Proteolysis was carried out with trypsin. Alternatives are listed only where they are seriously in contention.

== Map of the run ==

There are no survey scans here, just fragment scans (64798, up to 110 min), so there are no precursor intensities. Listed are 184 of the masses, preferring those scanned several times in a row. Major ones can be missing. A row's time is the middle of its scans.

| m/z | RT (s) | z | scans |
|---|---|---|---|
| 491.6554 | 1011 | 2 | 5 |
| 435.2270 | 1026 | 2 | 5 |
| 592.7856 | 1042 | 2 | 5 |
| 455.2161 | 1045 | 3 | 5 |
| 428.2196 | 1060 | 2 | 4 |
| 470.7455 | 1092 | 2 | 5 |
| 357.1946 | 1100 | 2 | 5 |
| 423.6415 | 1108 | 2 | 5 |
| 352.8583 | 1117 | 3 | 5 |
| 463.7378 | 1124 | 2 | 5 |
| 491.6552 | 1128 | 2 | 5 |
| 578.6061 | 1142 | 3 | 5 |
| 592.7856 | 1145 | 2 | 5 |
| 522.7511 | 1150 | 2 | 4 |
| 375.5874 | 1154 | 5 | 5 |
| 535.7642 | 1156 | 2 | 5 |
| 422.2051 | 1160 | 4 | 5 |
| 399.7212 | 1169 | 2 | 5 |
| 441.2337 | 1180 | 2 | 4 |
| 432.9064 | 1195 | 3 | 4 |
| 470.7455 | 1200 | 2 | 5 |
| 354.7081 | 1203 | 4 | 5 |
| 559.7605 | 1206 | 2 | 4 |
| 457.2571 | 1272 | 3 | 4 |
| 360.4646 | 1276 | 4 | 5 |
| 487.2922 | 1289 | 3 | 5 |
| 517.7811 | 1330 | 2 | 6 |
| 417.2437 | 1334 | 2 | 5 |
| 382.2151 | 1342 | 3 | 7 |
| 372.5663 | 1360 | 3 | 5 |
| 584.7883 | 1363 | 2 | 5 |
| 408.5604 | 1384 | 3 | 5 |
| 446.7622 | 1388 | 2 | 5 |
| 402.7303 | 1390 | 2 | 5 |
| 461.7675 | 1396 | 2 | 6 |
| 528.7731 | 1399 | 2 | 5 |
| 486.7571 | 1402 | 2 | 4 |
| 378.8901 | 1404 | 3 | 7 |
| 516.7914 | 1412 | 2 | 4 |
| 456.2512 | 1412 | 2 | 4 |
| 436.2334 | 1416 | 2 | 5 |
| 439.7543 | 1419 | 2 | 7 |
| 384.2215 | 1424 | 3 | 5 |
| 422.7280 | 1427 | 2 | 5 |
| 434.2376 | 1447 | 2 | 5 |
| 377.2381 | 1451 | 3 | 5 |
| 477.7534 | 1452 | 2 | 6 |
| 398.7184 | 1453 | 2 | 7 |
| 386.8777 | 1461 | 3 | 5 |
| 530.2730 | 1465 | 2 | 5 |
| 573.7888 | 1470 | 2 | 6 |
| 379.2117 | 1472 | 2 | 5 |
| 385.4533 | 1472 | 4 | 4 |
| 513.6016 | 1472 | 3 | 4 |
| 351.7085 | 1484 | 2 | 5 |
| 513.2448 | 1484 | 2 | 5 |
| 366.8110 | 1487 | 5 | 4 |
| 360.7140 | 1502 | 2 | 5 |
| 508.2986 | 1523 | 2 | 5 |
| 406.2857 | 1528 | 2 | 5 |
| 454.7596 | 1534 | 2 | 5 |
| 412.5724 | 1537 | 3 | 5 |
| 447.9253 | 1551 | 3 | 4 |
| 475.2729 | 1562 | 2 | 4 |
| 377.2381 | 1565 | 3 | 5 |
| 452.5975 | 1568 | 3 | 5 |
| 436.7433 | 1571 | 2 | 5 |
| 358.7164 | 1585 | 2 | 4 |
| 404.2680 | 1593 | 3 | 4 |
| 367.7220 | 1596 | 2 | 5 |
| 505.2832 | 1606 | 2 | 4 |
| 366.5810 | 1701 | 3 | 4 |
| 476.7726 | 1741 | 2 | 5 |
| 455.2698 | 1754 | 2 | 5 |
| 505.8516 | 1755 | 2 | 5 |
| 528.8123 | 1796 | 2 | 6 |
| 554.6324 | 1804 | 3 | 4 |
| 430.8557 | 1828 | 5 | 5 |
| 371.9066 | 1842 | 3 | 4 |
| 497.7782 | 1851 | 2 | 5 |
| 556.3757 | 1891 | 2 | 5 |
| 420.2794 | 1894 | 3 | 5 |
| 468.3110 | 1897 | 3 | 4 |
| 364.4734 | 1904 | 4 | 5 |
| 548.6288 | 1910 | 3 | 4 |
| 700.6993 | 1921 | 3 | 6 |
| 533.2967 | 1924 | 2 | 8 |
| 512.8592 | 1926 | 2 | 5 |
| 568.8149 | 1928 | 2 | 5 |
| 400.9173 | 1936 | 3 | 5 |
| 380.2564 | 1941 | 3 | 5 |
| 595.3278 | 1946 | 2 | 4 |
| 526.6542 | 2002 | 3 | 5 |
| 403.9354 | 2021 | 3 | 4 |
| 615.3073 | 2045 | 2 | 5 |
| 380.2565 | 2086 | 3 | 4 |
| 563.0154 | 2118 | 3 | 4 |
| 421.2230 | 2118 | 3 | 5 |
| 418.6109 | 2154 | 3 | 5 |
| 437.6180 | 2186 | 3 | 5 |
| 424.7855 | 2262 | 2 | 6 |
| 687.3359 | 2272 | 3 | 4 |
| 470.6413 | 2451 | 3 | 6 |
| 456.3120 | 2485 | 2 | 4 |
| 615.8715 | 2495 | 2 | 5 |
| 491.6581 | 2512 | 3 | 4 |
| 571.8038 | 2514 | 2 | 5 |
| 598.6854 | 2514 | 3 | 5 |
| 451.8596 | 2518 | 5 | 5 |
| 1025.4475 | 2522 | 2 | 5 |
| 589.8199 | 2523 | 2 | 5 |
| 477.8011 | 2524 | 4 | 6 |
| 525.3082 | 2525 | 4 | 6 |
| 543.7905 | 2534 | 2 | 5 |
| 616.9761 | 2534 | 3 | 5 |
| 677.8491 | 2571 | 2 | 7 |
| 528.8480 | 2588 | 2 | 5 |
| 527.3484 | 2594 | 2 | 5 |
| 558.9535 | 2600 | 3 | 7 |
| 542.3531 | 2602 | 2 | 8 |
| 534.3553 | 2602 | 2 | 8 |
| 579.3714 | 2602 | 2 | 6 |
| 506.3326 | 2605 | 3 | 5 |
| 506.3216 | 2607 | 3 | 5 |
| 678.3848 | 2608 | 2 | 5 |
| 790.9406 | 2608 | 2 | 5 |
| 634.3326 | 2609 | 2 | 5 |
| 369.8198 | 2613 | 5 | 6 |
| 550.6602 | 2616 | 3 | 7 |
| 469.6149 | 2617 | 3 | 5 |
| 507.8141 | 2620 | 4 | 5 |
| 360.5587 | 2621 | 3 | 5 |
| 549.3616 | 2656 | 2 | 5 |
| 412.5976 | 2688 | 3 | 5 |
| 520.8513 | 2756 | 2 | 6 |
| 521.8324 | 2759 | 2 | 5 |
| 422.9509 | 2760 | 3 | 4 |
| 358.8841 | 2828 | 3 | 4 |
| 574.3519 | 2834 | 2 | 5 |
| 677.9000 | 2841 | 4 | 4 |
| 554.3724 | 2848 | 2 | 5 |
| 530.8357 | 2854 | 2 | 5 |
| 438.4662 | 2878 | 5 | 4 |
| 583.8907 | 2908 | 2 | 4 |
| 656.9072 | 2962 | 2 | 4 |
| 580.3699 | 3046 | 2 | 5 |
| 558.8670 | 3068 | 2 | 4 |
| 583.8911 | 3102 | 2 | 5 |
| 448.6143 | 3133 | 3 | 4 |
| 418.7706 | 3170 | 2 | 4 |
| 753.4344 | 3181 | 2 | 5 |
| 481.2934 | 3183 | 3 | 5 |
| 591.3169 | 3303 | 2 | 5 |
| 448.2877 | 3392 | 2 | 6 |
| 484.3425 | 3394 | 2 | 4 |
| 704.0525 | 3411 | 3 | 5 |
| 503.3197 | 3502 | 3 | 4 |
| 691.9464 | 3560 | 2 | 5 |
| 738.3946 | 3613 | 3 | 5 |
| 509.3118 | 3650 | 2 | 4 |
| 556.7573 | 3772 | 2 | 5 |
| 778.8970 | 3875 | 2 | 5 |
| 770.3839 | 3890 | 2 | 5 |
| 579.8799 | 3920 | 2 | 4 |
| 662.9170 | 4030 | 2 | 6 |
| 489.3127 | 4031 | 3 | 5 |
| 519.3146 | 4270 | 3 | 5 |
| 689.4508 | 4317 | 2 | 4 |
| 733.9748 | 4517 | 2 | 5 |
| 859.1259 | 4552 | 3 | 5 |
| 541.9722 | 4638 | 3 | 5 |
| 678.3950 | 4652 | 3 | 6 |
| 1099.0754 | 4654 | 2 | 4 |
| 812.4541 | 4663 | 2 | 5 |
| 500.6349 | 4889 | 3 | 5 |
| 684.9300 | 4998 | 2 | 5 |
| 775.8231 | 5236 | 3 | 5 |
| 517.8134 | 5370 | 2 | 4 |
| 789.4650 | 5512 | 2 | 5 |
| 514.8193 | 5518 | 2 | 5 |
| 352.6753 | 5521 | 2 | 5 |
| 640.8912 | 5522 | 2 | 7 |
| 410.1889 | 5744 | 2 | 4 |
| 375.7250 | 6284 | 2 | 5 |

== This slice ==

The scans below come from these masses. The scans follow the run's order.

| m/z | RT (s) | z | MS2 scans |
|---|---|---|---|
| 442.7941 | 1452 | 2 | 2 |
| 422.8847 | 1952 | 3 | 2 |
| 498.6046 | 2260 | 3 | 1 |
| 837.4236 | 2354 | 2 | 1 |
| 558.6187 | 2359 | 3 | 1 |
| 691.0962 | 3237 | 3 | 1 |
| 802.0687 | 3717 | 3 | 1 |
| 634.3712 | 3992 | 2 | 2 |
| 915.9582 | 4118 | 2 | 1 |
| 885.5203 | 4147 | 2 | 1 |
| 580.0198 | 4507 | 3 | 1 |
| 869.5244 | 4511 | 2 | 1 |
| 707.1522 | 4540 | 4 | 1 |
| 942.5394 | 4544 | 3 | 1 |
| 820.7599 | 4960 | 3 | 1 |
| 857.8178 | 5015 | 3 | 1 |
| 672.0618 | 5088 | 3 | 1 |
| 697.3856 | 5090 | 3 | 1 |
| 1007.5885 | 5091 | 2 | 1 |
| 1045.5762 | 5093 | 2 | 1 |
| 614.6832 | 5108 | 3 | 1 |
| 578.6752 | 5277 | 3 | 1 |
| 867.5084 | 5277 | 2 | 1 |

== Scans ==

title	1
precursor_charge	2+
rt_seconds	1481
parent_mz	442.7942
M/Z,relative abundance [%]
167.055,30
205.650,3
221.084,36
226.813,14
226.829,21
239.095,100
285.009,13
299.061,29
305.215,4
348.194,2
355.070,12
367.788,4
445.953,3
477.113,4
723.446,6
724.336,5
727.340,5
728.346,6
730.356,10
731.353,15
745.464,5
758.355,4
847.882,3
Plausible peptides: no confident match

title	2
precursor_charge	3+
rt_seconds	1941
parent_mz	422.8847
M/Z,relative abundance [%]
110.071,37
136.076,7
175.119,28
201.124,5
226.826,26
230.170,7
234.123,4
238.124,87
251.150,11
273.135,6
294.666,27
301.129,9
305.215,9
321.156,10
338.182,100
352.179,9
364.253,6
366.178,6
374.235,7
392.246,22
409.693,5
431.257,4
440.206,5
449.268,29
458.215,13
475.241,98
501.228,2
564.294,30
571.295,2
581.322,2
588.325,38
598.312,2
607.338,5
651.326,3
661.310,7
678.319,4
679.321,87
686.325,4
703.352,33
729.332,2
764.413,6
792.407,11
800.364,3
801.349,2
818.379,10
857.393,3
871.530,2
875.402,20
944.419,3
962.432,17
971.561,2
Plausible peptides: {"[TMTpro]-SGN[Deamidated]DLHYR": "secure"}
Assigned peaks: 175.119 y1 | 338.182 y2 | 475.241 y3 | 238.124 y3++ | 588.325 y4 | 294.666 y4++ | 703.352 y5 | 352.179 y5++ | 818.379 y6 | 409.693 y6++ | 875.402 y7 | 392.246 b1 | 449.268 b2 | 564.294 b3 | 679.321 b4 | 792.407 b5 | 321.156 y2-NH3 | 458.215 y3-NH3 | 571.295 y4-NH3 | 686.325 y5-NH3 | 800.364 y6-H2O | 801.349 y6-NH3 | 857.393 y7-H2O | 431.257 b2-H2O | 661.310 b4-H2O | 364.253 a1 | 651.326 a4 | 764.413 a5 | 251.150 internal LH | 273.135 internal HY-CO | 301.129 internal HY | 366.178 internal DLH | 110.071 imm(H) | 136.076 imm(Y) | 305.215 tag ion

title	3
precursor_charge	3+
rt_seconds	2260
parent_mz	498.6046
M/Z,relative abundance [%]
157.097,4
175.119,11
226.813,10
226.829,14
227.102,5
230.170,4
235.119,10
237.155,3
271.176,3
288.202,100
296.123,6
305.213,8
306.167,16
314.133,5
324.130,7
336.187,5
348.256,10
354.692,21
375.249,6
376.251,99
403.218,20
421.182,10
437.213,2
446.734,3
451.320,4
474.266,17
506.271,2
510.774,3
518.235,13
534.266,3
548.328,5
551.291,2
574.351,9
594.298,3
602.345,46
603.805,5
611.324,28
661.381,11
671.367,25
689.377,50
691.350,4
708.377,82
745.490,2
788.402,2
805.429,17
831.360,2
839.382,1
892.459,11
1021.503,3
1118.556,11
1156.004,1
Plausible peptides: {"[TMTpro]-APESPPHADIR": "secure"}
Assigned peaks: 175.119 y1 | 288.202 y2 | 474.266 y4 | 611.324 y5 | 306.167 y5++ | 708.377 y6 | 354.692 y6++ | 805.429 y7 | 403.218 y7++ | 892.459 y8 | 446.734 y8++ | 1021.503 y9 | 1118.556 y10 | 376.251 b1 | 602.345 b3 | 689.377 b4 | 510.774 b7++ | 603.805 b9++ | 271.176 y2-NH3 | 594.298 y5-NH3 | 691.350 y6-NH3 | 788.402 y7-NH3 | 671.367 b4-H2O | 348.256 a1 | 574.351 a3 | 661.381 a4 | 227.102 internal PE | 235.119 internal PH | 296.123 internal PES-H2O | 314.133 internal PES | 324.130 internal HAD | 421.182 internal PHAD | 437.213 internal HADI | 518.235 internal PPHAD | 534.266 internal PHADI | 305.213 tag ion

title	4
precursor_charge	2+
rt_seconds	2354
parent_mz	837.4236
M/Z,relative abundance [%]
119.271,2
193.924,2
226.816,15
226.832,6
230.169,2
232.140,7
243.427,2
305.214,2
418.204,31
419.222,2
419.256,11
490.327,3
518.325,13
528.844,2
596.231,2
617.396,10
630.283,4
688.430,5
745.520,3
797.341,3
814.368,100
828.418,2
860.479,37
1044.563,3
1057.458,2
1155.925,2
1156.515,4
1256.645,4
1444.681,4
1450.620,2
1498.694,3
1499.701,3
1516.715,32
Plausible peptides: {"[TMTpro]-NVVAGDPSPDGQ[Deamidated]GR": "secure"}
Assigned peaks: 232.140 y2 | 418.204 y4 | 630.283 y6 | 814.368 y8 | 1057.458 y11 | 1156.515 y12 | 419.256 b1 | 518.325 b2 | 617.396 b3 | 688.430 b4 | 860.479 b6 | 1044.563 b8 | 1256.645 b10 | 797.341 y8-NH3 | 490.327 a2 | 828.418 precursor-H2O++ | 305.214 tag ion

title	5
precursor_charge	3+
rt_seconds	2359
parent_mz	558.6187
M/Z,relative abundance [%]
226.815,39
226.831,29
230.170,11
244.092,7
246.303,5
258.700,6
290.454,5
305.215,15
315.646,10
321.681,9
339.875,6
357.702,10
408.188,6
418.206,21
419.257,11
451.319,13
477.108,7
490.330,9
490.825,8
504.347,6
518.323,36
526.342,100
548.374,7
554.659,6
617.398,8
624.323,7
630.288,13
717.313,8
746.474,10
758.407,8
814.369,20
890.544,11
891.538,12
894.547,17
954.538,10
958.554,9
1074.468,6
Same neutral mass as scan 4, at another charge and at about the same time. Shared peaks include that scan's b1, b2, b3, y4, y6 and y8.
Plausible peptides: {"[TMTpro]-NVVAGDPSPDGQ[Deamidated]GR": "probable"}
Assigned peaks: 418.206 y4 | 630.288 y6 | 315.646 y6++ | 717.313 y7 | 814.369 y8 | 419.257 b1 | 518.323 b2 | 617.398 b3 | 490.330 a2 | 244.092 internal AGD | 305.215 tag ion

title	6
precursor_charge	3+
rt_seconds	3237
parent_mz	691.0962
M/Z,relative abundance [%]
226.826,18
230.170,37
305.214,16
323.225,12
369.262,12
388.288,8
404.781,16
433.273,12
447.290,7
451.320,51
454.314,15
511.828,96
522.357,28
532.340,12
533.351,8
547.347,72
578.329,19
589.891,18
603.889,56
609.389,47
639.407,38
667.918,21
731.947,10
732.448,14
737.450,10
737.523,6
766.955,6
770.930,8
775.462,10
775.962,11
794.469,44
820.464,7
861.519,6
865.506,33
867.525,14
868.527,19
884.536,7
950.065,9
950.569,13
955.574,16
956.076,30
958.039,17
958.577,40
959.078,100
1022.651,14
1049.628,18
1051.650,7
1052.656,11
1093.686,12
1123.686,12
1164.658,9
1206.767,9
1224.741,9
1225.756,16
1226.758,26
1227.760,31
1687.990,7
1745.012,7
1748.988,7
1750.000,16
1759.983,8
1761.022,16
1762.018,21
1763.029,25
Plausible peptides: {"[TMTpro]-K[TMTpro]AVDALAGQSAK[TMTpro]": "secure"}
Assigned peaks: 451.320 y1 | 522.357 y2 | 609.389 y3 | 737.450 y4 | 794.469 y5 | 865.506 y6 | 1049.628 y8 | 1164.658 y9 | 737.523 b1 | 369.262 b1++ | 404.781 b2++ | 454.314 b3++ | 1022.651 b4 | 511.828 b4++ | 1093.686 b5 | 547.347 b5++ | 1206.767 b6 | 603.889 b6++ | 639.407 b7++ | 667.918 b8++ | 731.947 b9++ | 775.462 b10++ | 766.955 b10-NH3++ | 305.214 tag ion | 732.448 b9++ isotope | 775.962 b10++ isotope

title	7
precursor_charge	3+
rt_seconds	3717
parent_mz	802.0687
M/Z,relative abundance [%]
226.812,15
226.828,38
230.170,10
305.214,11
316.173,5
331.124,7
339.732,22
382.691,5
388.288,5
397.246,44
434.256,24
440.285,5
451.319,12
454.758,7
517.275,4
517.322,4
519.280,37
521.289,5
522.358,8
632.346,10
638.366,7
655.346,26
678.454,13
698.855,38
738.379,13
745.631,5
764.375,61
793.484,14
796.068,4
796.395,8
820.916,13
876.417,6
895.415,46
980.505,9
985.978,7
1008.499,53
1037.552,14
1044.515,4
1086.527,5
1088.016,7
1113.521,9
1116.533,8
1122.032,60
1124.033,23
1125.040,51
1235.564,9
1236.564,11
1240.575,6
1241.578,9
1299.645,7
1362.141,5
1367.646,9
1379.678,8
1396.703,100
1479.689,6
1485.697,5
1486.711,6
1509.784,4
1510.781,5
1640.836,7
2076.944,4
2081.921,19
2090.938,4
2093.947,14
Plausible peptides: {"[TMTpro]-ESQDMIPFDEDDRAK[TMTpro]": "secure"}
Assigned peaks: 451.319 y1 | 522.358 y2 | 678.454 y3 | 339.732 y3++ | 793.484 y4 | 397.246 y4++ | 454.758 y5++ | 1037.552 y6 | 519.280 y6++ | 1299.645 y8 | 1396.703 y9 | 698.855 y9++ | 1509.784 y10 | 1640.836 y11 | 820.916 y11++ | 985.978 y14++ | 434.256 b1 | 521.289 b2 | 764.375 b4 | 895.415 b5 | 1008.499 b6 | 1367.646 b9 | 1379.678 y9-NH3 | 980.505 a6 | 796.068 precursor-H2O+++ | 796.395 precursor-NH3+++ | 331.124 internal SQD | 305.214 tag ion | 1510.781 y10 isotope

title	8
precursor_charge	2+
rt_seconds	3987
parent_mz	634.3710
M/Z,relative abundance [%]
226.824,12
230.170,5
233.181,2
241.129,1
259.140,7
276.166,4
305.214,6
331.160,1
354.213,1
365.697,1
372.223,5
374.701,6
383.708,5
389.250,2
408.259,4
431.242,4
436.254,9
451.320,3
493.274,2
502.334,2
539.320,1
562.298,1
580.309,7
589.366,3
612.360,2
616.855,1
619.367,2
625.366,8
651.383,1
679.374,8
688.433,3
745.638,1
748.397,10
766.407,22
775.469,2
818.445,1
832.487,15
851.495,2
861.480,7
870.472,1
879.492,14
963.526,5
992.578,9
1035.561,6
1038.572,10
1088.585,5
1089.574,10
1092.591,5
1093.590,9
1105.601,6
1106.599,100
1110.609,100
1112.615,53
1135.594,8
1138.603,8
Plausible peptides: {"[TMTpro]-MGSVSLLTR": "secure"}
Assigned peaks: 276.166 y2 | 389.250 y3 | 502.334 y4 | 589.366 y5 | 688.433 y6 | 775.469 y7 | 832.487 y8 | 436.254 b1 | 493.274 b2 | 580.309 b3 | 679.374 b4 | 766.407 b5 | 879.492 b6 | 992.578 b7 | 259.140 y2-NH3 | 372.223 y3-NH3 | 562.298 b3-H2O | 748.397 b5-H2O | 861.480 b6-H2O | 408.259 a1 | 651.383 a4 | 851.495 a6 | 625.366 precursor-H2O++ | 331.160 internal GSVS | 305.214 tag ion

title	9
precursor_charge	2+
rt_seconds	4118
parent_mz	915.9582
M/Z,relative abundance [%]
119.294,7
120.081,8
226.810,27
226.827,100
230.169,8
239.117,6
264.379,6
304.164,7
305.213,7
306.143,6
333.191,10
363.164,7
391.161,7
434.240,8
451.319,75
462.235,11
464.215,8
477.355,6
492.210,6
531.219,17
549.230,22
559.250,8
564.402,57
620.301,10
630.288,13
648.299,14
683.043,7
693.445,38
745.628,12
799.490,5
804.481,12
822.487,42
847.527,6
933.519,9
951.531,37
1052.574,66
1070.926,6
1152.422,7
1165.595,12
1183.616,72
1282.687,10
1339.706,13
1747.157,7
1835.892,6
Plausible peptides: {"ADTGFGVMTEEELK[TMTpro]": "secure"}
Assigned peaks: 451.319 y1 | 564.402 y2 | 693.445 y3 | 822.487 y4 | 951.531 y5 | 1052.574 y6 | 1183.616 y7 | 1282.687 y8 | 1339.706 y9 | 492.210 b5 | 549.230 b6 | 648.299 b7 | 804.481 y4-H2O | 933.519 y5-H2O | 531.219 b6-H2O | 630.288 b7-H2O | 464.215 a5 | 620.301 a7 | 304.164 internal FGV | 306.143 internal TGF | 363.164 internal TGFG | 120.081 imm(F) | 305.213 tag ion

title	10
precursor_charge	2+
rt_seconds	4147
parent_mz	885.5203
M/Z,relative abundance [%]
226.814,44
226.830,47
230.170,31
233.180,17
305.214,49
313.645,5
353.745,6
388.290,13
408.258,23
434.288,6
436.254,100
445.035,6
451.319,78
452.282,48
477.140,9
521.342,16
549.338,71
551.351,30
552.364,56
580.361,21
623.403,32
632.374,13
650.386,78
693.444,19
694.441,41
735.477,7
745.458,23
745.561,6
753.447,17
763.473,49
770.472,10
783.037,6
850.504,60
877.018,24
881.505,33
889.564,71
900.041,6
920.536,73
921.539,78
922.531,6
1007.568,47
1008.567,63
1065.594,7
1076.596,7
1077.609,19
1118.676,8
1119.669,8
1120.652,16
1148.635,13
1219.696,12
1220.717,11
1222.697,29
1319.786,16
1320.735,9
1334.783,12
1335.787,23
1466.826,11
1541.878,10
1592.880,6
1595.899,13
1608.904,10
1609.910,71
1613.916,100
Plausible peptides: {"[TMTpro]-MITISPEAATK[TMTpro]": "secure"}
Assigned peaks: 451.319 y1 | 552.364 y2 | 623.403 y3 | 694.441 y4 | 920.536 y6 | 1007.568 y7 | 1120.652 y8 | 1334.783 y10 | 436.254 b1 | 549.338 b2 | 650.386 b3 | 763.473 b4 | 850.504 b5 | 1076.596 b7 | 434.288 y1-NH3 | 632.374 b3-H2O | 745.458 b4-H2O | 408.258 a1 | 521.342 a2 | 735.477 a4 | 305.214 tag ion | 921.539 y6 isotope

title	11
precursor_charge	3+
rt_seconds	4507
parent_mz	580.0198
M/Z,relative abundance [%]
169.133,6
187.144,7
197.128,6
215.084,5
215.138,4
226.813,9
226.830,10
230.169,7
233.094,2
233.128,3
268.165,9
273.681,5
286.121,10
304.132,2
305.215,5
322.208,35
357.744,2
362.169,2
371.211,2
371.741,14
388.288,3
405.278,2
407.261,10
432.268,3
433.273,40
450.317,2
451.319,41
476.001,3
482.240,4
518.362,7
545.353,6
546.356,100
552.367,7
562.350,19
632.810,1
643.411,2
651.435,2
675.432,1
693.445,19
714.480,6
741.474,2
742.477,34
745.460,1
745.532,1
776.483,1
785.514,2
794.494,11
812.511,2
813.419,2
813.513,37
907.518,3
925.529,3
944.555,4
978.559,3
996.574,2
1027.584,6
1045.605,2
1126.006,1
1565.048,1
Plausible peptides: {"[TMTpro]-QIPVAMTLEK[TMTpro]": "secure"}
Assigned peaks: 451.319 y1 | 693.445 y3 | 794.494 y4 | 925.529 y5 | 996.574 y6 | 433.273 b1 | 546.356 b2 | 643.411 b3 | 742.477 b4 | 813.513 b5 | 944.555 b6 | 1045.605 b7 | 562.350 y2-H2O | 675.432 y3-H2O | 776.483 y4-H2O | 907.518 y5-H2O | 978.559 y6-H2O | 1027.584 b7-H2O | 405.278 a1 | 518.362 a2 | 714.480 a4 | 785.514 a5 | 169.133 internal PV-CO | 187.144 internal TL-CO | 197.128 internal PV | 215.084 internal MT-H2O | 215.138 internal TL | 233.094 internal MT | 268.165 internal PVA | 286.121 internal AMT-H2O | 304.132 internal AMT | 305.215 tag ion

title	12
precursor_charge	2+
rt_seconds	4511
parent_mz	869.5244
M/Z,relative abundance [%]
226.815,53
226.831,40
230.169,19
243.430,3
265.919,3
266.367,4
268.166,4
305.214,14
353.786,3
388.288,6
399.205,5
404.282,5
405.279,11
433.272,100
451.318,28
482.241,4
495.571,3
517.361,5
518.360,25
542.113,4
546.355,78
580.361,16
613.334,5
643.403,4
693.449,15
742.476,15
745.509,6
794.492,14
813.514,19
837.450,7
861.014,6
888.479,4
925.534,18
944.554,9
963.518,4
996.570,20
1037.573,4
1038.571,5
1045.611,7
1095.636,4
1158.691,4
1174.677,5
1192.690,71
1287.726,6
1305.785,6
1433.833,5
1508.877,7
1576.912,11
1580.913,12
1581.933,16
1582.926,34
Same neutral mass as scan 11, in a different charge state and at about the same time. Shared peaks include scan 11's b4, b5, b6, y1, y3, y4, y5 and y6.
Plausible peptides: {"[TMTpro]-QIPVAMTLEK[TMTpro]": "secure"}
Assigned peaks: 451.318 y1 | 580.361 y2 | 693.449 y3 | 794.492 y4 | 925.534 y5 | 996.570 y6 | 1095.636 y7 | 1192.690 y8 | 1305.785 y9 | 433.272 b1 | 546.355 b2 | 643.403 b3 | 742.476 b4 | 813.514 b5 | 944.554 b6 | 1158.691 b8 | 1287.726 b9 | 1174.677 y8-H2O | 405.279 a1 | 518.360 a2 | 861.014 precursor-NH3++ | 268.166 internal PVA | 399.205 internal PVAM | 613.334 internal PVAMTL | 305.214 tag ion

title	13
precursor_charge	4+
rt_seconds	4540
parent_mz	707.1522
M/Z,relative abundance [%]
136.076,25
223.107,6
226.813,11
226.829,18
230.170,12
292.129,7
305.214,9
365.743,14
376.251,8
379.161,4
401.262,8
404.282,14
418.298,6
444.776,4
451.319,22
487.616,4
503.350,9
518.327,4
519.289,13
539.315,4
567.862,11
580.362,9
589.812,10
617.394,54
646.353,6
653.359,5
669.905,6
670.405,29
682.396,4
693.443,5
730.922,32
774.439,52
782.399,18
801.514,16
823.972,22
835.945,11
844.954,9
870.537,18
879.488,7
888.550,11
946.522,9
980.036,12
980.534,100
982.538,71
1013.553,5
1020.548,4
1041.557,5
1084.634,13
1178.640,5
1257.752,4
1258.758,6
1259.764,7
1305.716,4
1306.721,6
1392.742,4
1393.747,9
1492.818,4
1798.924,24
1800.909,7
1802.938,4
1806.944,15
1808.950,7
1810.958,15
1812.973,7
Plausible peptides: {"[TMTpro]-VVNIASYQVSPNDVVSIREK[TMTpro]": "secure"}
Assigned peaks: 451.319 y1 | 580.362 y2 | 518.327 y6++ | 567.862 y7++ | 682.396 y9++ | 730.922 y10++ | 487.616 y10+++ | 774.439 y11++ | 823.972 y12++ | 404.282 b1 | 503.350 b2 | 617.394 b3 | 801.514 b5 | 888.550 b6 | 879.488 y13-NH3++ | 870.537 b6-H2O | 379.161 internal SYQ | 136.076 imm(Y) | 305.214 tag ion
Probably mixed in: [TMTpro]-AYNEVRPFFIEK[TMTpro], 3+, precursor 707.74. Ions: 539.315 b2 | 653.359 b3 | 693.443 y3 | 782.399 b4 | 1084.634 y6

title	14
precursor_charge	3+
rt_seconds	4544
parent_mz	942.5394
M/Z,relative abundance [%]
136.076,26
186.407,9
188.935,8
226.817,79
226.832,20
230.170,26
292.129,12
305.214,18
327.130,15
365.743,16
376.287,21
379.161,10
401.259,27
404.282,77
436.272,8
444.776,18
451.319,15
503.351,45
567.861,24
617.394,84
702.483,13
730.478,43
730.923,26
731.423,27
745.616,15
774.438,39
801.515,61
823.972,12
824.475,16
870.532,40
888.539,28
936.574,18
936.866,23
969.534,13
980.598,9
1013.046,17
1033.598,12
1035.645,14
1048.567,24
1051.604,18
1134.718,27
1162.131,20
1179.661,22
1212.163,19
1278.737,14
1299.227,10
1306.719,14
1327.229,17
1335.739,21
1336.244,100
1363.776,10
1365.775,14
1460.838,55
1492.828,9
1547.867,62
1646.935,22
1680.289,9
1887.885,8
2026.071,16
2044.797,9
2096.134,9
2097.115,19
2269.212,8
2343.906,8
Same neutral mass as scan 13, in a different charge state and at about the same time. The peaks in common include that scan's b3, b5, b6, y1, y7++, y10++, y11++ and y12++.
Plausible peptides: {"[TMTpro]-VVNIASYQVSPNDVVSIREK[TMTpro]": "secure"}
Assigned peaks: 451.319 y1 | 936.574 y5 | 1035.645 y6 | 1134.718 y7 | 567.861 y7++ | 1363.776 y9 | 1460.838 y10 | 730.923 y10++ | 1547.867 y11 | 774.438 y11++ | 1646.935 y12 | 823.972 y12++ | 969.534 y14++ | 1013.046 y15++ | 2096.134 y16 | 1048.567 y16++ | 1162.131 y18++ | 404.282 b1 | 503.351 b2 | 617.394 b3 | 730.478 b4 | 801.515 b5 | 888.539 b6 | 1051.604 b7 | 1179.661 b8 | 1278.737 b9 | 1365.775 b10 | 870.532 b6-H2O | 1033.598 b7-H2O | 376.287 a1 | 702.483 a4 | 936.866 precursor-NH3+++ | 292.129 internal YQ | 327.130 internal PND | 379.161 internal SYQ | 136.076 imm(Y) | 305.214 tag ion | 731.423 y10++ isotope | 824.475 y12++ isotope

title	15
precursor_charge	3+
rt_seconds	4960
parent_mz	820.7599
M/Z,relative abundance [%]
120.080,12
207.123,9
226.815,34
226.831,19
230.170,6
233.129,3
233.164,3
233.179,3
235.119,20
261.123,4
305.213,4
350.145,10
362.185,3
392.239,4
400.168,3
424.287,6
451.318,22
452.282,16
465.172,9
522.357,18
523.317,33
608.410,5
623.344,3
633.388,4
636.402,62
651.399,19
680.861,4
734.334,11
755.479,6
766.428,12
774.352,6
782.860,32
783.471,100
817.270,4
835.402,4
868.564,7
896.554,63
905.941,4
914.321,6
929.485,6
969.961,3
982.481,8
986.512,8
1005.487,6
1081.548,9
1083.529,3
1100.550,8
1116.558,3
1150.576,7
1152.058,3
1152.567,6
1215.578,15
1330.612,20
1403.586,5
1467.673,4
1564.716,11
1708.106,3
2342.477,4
Plausible peptides: {"[TMTpro]-FAIFIPHN[Deamidated]DNGYDEAK[TMTpro]": "secure"}
Assigned peaks: 451.318 y1 | 522.357 y2 | 651.399 y3 | 766.428 y4 | 929.485 y5 | 986.512 y6 | 1100.550 y7 | 1215.578 y8 | 1330.612 y9 | 1467.673 y10 | 734.334 y10++ | 1564.716 y11 | 782.860 y11++ | 452.282 b1 | 523.317 b2 | 636.402 b3 | 783.471 b4 | 896.554 b5 | 623.344 b8++ | 680.861 b9++ | 969.961 b14++ | 1005.487 b15++ | 633.388 y3-H2O | 1083.529 y7-NH3 | 774.352 y11-NH3++ | 424.287 a1 | 608.410 a3 | 755.479 a4 | 868.564 a5 | 207.123 internal PH-CO | 235.119 internal PH | 350.145 internal PHN[Deamidated] | 465.172 internal PHN[Deamidated]D | 120.080 imm(F) | 305.213 tag ion

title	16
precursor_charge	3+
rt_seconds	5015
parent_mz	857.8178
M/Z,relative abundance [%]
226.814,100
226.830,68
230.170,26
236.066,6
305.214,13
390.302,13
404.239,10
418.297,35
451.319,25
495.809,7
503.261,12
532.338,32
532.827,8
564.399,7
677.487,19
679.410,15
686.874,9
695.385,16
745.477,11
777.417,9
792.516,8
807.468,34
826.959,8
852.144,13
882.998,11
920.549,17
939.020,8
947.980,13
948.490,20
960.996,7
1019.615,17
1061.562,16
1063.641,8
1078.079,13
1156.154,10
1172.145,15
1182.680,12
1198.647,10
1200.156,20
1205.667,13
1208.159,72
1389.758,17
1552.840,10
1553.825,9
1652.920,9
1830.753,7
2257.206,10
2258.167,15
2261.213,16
Plausible peptides: {"[TMTpro]-LNFQIVYPNDRDDLLK[TMTpro]": "secure"}
Assigned peaks: 451.319 y1 | 564.399 y2 | 677.487 y3 | 792.516 y4 | 1063.641 y6 | 1389.758 y9 | 695.385 y9++ | 1552.840 y10 | 882.998 y12++ | 418.297 b1 | 532.338 b2 | 679.410 b3 | 807.468 b4 | 920.549 b5 | 1019.615 b6 | 1182.680 b7 | 947.980 b13++ | 686.874 y9-NH3++ | 390.302 a1 | 852.144 precursor-NH3+++ | 503.261 internal NFQI | 305.214 tag ion | 948.490 b13++ isotope

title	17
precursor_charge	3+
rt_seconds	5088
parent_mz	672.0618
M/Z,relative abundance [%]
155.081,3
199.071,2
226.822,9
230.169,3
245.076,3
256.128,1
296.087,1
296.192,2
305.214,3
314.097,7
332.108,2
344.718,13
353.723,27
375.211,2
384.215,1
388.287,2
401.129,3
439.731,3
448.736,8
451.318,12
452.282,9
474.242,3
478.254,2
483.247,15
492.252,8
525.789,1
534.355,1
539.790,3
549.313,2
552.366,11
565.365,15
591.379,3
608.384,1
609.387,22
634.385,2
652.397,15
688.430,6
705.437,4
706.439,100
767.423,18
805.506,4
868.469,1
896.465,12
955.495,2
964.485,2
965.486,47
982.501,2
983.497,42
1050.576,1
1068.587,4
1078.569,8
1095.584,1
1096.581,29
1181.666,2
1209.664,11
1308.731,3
Plausible peptides: {"[TMTpro]-FLSDESLLVPGTK[TMTpro]": "secure"}
Assigned peaks: 451.318 y1 | 552.366 y2 | 609.387 y3 | 706.439 y4 | 353.723 y4++ | 805.506 y5 | 452.282 b1 | 565.365 b2 | 652.397 b3 | 767.423 b4 | 896.465 b5 | 983.497 b6 | 1096.581 b7 | 1209.664 b8 | 1308.731 b9 | 534.355 y2-H2O | 591.379 y3-H2O | 296.192 y3-H2O++ | 688.430 y4-H2O | 344.718 y4-H2O++ | 634.385 b3-H2O | 965.486 b6-H2O | 1078.569 b7-H2O | 868.469 a5 | 1068.587 a7 | 1181.666 a8 | 155.081 internal PG | 245.076 internal DE | 256.128 internal PGT | 314.097 internal SDE-H2O | 332.108 internal SDE | 305.214 tag ion

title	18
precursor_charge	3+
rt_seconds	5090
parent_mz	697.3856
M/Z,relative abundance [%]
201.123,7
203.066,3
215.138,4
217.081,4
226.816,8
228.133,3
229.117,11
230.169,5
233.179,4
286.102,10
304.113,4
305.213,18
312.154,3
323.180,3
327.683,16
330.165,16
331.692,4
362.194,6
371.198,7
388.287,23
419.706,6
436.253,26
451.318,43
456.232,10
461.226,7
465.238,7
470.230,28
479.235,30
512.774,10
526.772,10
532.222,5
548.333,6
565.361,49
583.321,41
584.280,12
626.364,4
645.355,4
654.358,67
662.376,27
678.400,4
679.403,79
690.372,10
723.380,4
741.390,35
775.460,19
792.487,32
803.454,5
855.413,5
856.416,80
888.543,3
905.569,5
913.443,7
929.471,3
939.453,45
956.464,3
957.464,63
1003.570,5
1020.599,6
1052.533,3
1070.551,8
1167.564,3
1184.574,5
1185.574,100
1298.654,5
Plausible peptides: {"[TMTpro]-MFASDTIDILNNK[TMTpro]": "secure"}
Assigned peaks: 451.318 y1 | 565.361 y2 | 679.403 y3 | 792.487 y4 | 905.569 y5 | 1020.599 y6 | 436.253 b1 | 583.321 b2 | 654.358 b3 | 741.390 b4 | 856.416 b5 | 957.464 b6 | 1070.551 b7 | 1185.574 b8 | 1298.654 b9 | 548.333 y2-NH3 | 662.376 y3-NH3 | 331.692 y3-NH3++ | 775.460 y4-NH3 | 888.543 y5-NH3 | 1003.570 y6-NH3 | 723.380 b4-H2O | 939.453 b6-H2O | 1052.533 b7-H2O | 1167.564 b8-H2O | 626.364 a3 | 929.471 a6 | 201.123 internal ID-CO | 203.066 internal SD | 215.138 internal TI | 217.081 internal DT | 228.133 internal LN | 229.117 internal ID | 286.102 internal SDT-H2O | 304.113 internal SDT | 312.154 internal DTI-H2O | 330.165 internal DTI | 305.213 tag ion

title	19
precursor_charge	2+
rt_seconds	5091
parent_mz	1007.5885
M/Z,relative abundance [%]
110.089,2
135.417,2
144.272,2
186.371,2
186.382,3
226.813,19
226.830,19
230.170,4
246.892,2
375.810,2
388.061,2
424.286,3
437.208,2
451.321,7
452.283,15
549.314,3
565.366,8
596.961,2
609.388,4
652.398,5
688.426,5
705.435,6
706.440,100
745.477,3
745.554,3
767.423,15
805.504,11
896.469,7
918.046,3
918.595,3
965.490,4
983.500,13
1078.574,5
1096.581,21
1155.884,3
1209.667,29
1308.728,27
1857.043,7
Same neutral mass as scan 17, in a different charge state and at about the same time. The peaks in common include that scan's b6, b7, b8, b9, y1, y3, y4 and y5.
Plausible peptides: {"[TMTpro]-FLSDESLLVPGTK[TMTpro]": "secure"}
Assigned peaks: 451.321 y1 | 609.388 y3 | 706.440 y4 | 805.504 y5 | 918.595 y6 | 452.283 b1 | 565.366 b2 | 652.398 b3 | 767.423 b4 | 896.469 b5 | 983.500 b6 | 1096.581 b7 | 1209.667 b8 | 1308.728 b9 | 688.426 y4-H2O | 965.490 b6-H2O | 1078.574 b7-H2O | 424.286 a1

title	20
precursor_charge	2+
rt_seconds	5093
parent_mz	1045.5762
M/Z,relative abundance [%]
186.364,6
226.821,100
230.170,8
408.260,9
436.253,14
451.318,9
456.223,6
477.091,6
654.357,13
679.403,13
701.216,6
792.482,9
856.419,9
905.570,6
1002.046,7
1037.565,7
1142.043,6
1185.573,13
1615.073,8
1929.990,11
The same neutral mass as scan 18, in a different charge state and at about the same time. The peaks in common include that scan's b1, b3, b5, b8, y1, y3, y4 and y5.
Plausible peptides: {"[TMTpro]-MFASDTIDILNNK[TMTpro]": "secure"}
Assigned peaks: 451.318 y1 | 679.403 y3 | 792.482 y4 | 905.570 y5 | 436.253 b1 | 654.357 b3 | 856.419 b5 | 1185.573 b8 | 408.260 a1

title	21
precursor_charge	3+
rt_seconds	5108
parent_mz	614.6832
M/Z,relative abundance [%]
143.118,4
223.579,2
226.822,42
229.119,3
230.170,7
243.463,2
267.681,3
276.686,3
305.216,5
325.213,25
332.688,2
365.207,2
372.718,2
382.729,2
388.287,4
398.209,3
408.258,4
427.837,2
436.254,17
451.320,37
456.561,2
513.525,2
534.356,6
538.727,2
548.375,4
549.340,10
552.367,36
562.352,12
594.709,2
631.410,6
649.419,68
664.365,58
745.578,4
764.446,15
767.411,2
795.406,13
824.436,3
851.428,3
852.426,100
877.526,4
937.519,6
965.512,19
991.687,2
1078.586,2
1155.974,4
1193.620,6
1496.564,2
Plausible peptides: {"[TMTpro]-MIDMGILDPTK[TMTpro]": "secure"}
Assigned peaks: 451.320 y1 | 552.367 y2 | 276.686 y2++ | 649.419 y3 | 325.213 y3++ | 764.446 y4 | 382.729 y4++ | 877.526 y5 | 436.254 b1 | 549.340 b2 | 664.365 b3 | 795.406 b4 | 852.426 b5 | 965.512 b6 | 1078.586 b7 | 1193.620 b8 | 534.356 y2-H2O | 267.681 y2-H2O++ | 631.410 y3-H2O | 408.258 a1 | 767.411 a4 | 824.436 a5 | 937.519 a6 | 229.119 internal ID | 305.216 tag ion

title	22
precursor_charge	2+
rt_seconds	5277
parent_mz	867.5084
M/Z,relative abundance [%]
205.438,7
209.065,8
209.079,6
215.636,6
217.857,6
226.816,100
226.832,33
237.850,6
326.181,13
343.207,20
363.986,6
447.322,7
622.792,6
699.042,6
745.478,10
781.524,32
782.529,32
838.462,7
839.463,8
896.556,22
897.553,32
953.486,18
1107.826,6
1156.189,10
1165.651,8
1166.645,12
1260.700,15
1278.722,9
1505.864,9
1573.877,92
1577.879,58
Plausible peptides: {"[TMTpro]-GLTFDDVLIIPAR": "probable"}
Assigned peaks: 343.207 y3 | 781.524 y7 | 896.556 y8 | 838.462 b5 | 953.486 b6 | 1165.651 b8 | 1278.722 b9 | 326.181 y3-NH3 | 1260.700 b9-H2O | 447.322 a2 | 782.529 y7 isotope | 1166.645 b8 isotope

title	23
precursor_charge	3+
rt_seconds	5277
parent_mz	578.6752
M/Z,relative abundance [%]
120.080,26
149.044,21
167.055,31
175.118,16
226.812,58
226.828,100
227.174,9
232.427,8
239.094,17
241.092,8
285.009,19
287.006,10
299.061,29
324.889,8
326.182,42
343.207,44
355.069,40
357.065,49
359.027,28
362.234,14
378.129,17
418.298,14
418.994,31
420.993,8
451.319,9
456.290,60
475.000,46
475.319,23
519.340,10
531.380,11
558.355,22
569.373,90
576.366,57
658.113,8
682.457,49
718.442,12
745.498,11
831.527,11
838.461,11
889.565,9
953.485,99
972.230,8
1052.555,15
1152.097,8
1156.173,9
Same neutral mass as scan 22, at another charge and at about the same time. Recurring here: that scan's b5, b6 and y3.
Plausible peptides: {"[TMTpro]-GLTFDDVLIIPAR": "secure"}
Assigned peaks: 175.118 y1 | 343.207 y3 | 456.290 y4 | 569.373 y5 | 682.457 y6 | 362.234 b1 | 475.319 b2 | 576.366 b3 | 838.461 b5 | 953.485 b6 | 1052.555 b7 | 326.182 y3-NH3 | 558.355 b3-H2O | 227.174 internal LI | 378.129 internal FDD | 120.080 imm(F)

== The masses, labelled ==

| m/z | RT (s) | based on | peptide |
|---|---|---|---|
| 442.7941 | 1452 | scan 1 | unassigned |
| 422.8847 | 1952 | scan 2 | [TMTpro]-SGN[Deamidated]DLHYR |
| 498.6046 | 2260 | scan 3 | [TMTpro]-APESPPHADIR |
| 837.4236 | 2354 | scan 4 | [TMTpro]-NVVAGDPSPDGQ[Deamidated]GR |
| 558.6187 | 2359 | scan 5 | [TMTpro]-NVVAGDPSPDGQ[Deamidated]GR |
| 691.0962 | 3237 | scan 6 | [TMTpro]-K[TMTpro]AVDALAGQSAK[TMTpro] |
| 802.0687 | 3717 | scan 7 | [TMTpro]-ESQDMIPFDEDDRAK[TMTpro] |
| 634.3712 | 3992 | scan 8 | [TMTpro]-MGSVSLLTR |
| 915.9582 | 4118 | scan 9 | ADTGFGVMTEEELK[TMTpro] |
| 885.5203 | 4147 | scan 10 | [TMTpro]-MITISPEAATK[TMTpro] |
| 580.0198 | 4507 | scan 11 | [TMTpro]-QIPVAMTLEK[TMTpro] |
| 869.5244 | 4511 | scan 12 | [TMTpro]-QIPVAMTLEK[TMTpro] |
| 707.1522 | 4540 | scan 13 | [TMTpro]-VVNIASYQVSPNDVVSIREK[TMTpro] |
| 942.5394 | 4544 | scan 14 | [TMTpro]-VVNIASYQVSPNDVVSIREK[TMTpro] |
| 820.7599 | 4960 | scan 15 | [TMTpro]-FAIFIPHN[Deamidated]DNGYDEAK[TMTpro] |
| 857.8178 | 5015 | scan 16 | [TMTpro]-LNFQIVYPNDRDDLLK[TMTpro] |
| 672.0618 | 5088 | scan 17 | [TMTpro]-FLSDESLLVPGTK[TMTpro] |
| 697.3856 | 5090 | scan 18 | [TMTpro]-MFASDTIDILNNK[TMTpro] |
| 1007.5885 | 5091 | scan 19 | [TMTpro]-FLSDESLLVPGTK[TMTpro] |
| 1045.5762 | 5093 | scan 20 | [TMTpro]-MFASDTIDILNNK[TMTpro] |
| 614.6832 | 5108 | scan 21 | [TMTpro]-MIDMGILDPTK[TMTpro] |
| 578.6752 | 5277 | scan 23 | [TMTpro]-GLTFDDVLIIPAR |
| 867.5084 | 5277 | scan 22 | [TMTpro]-GLTFDDVLIIPAR |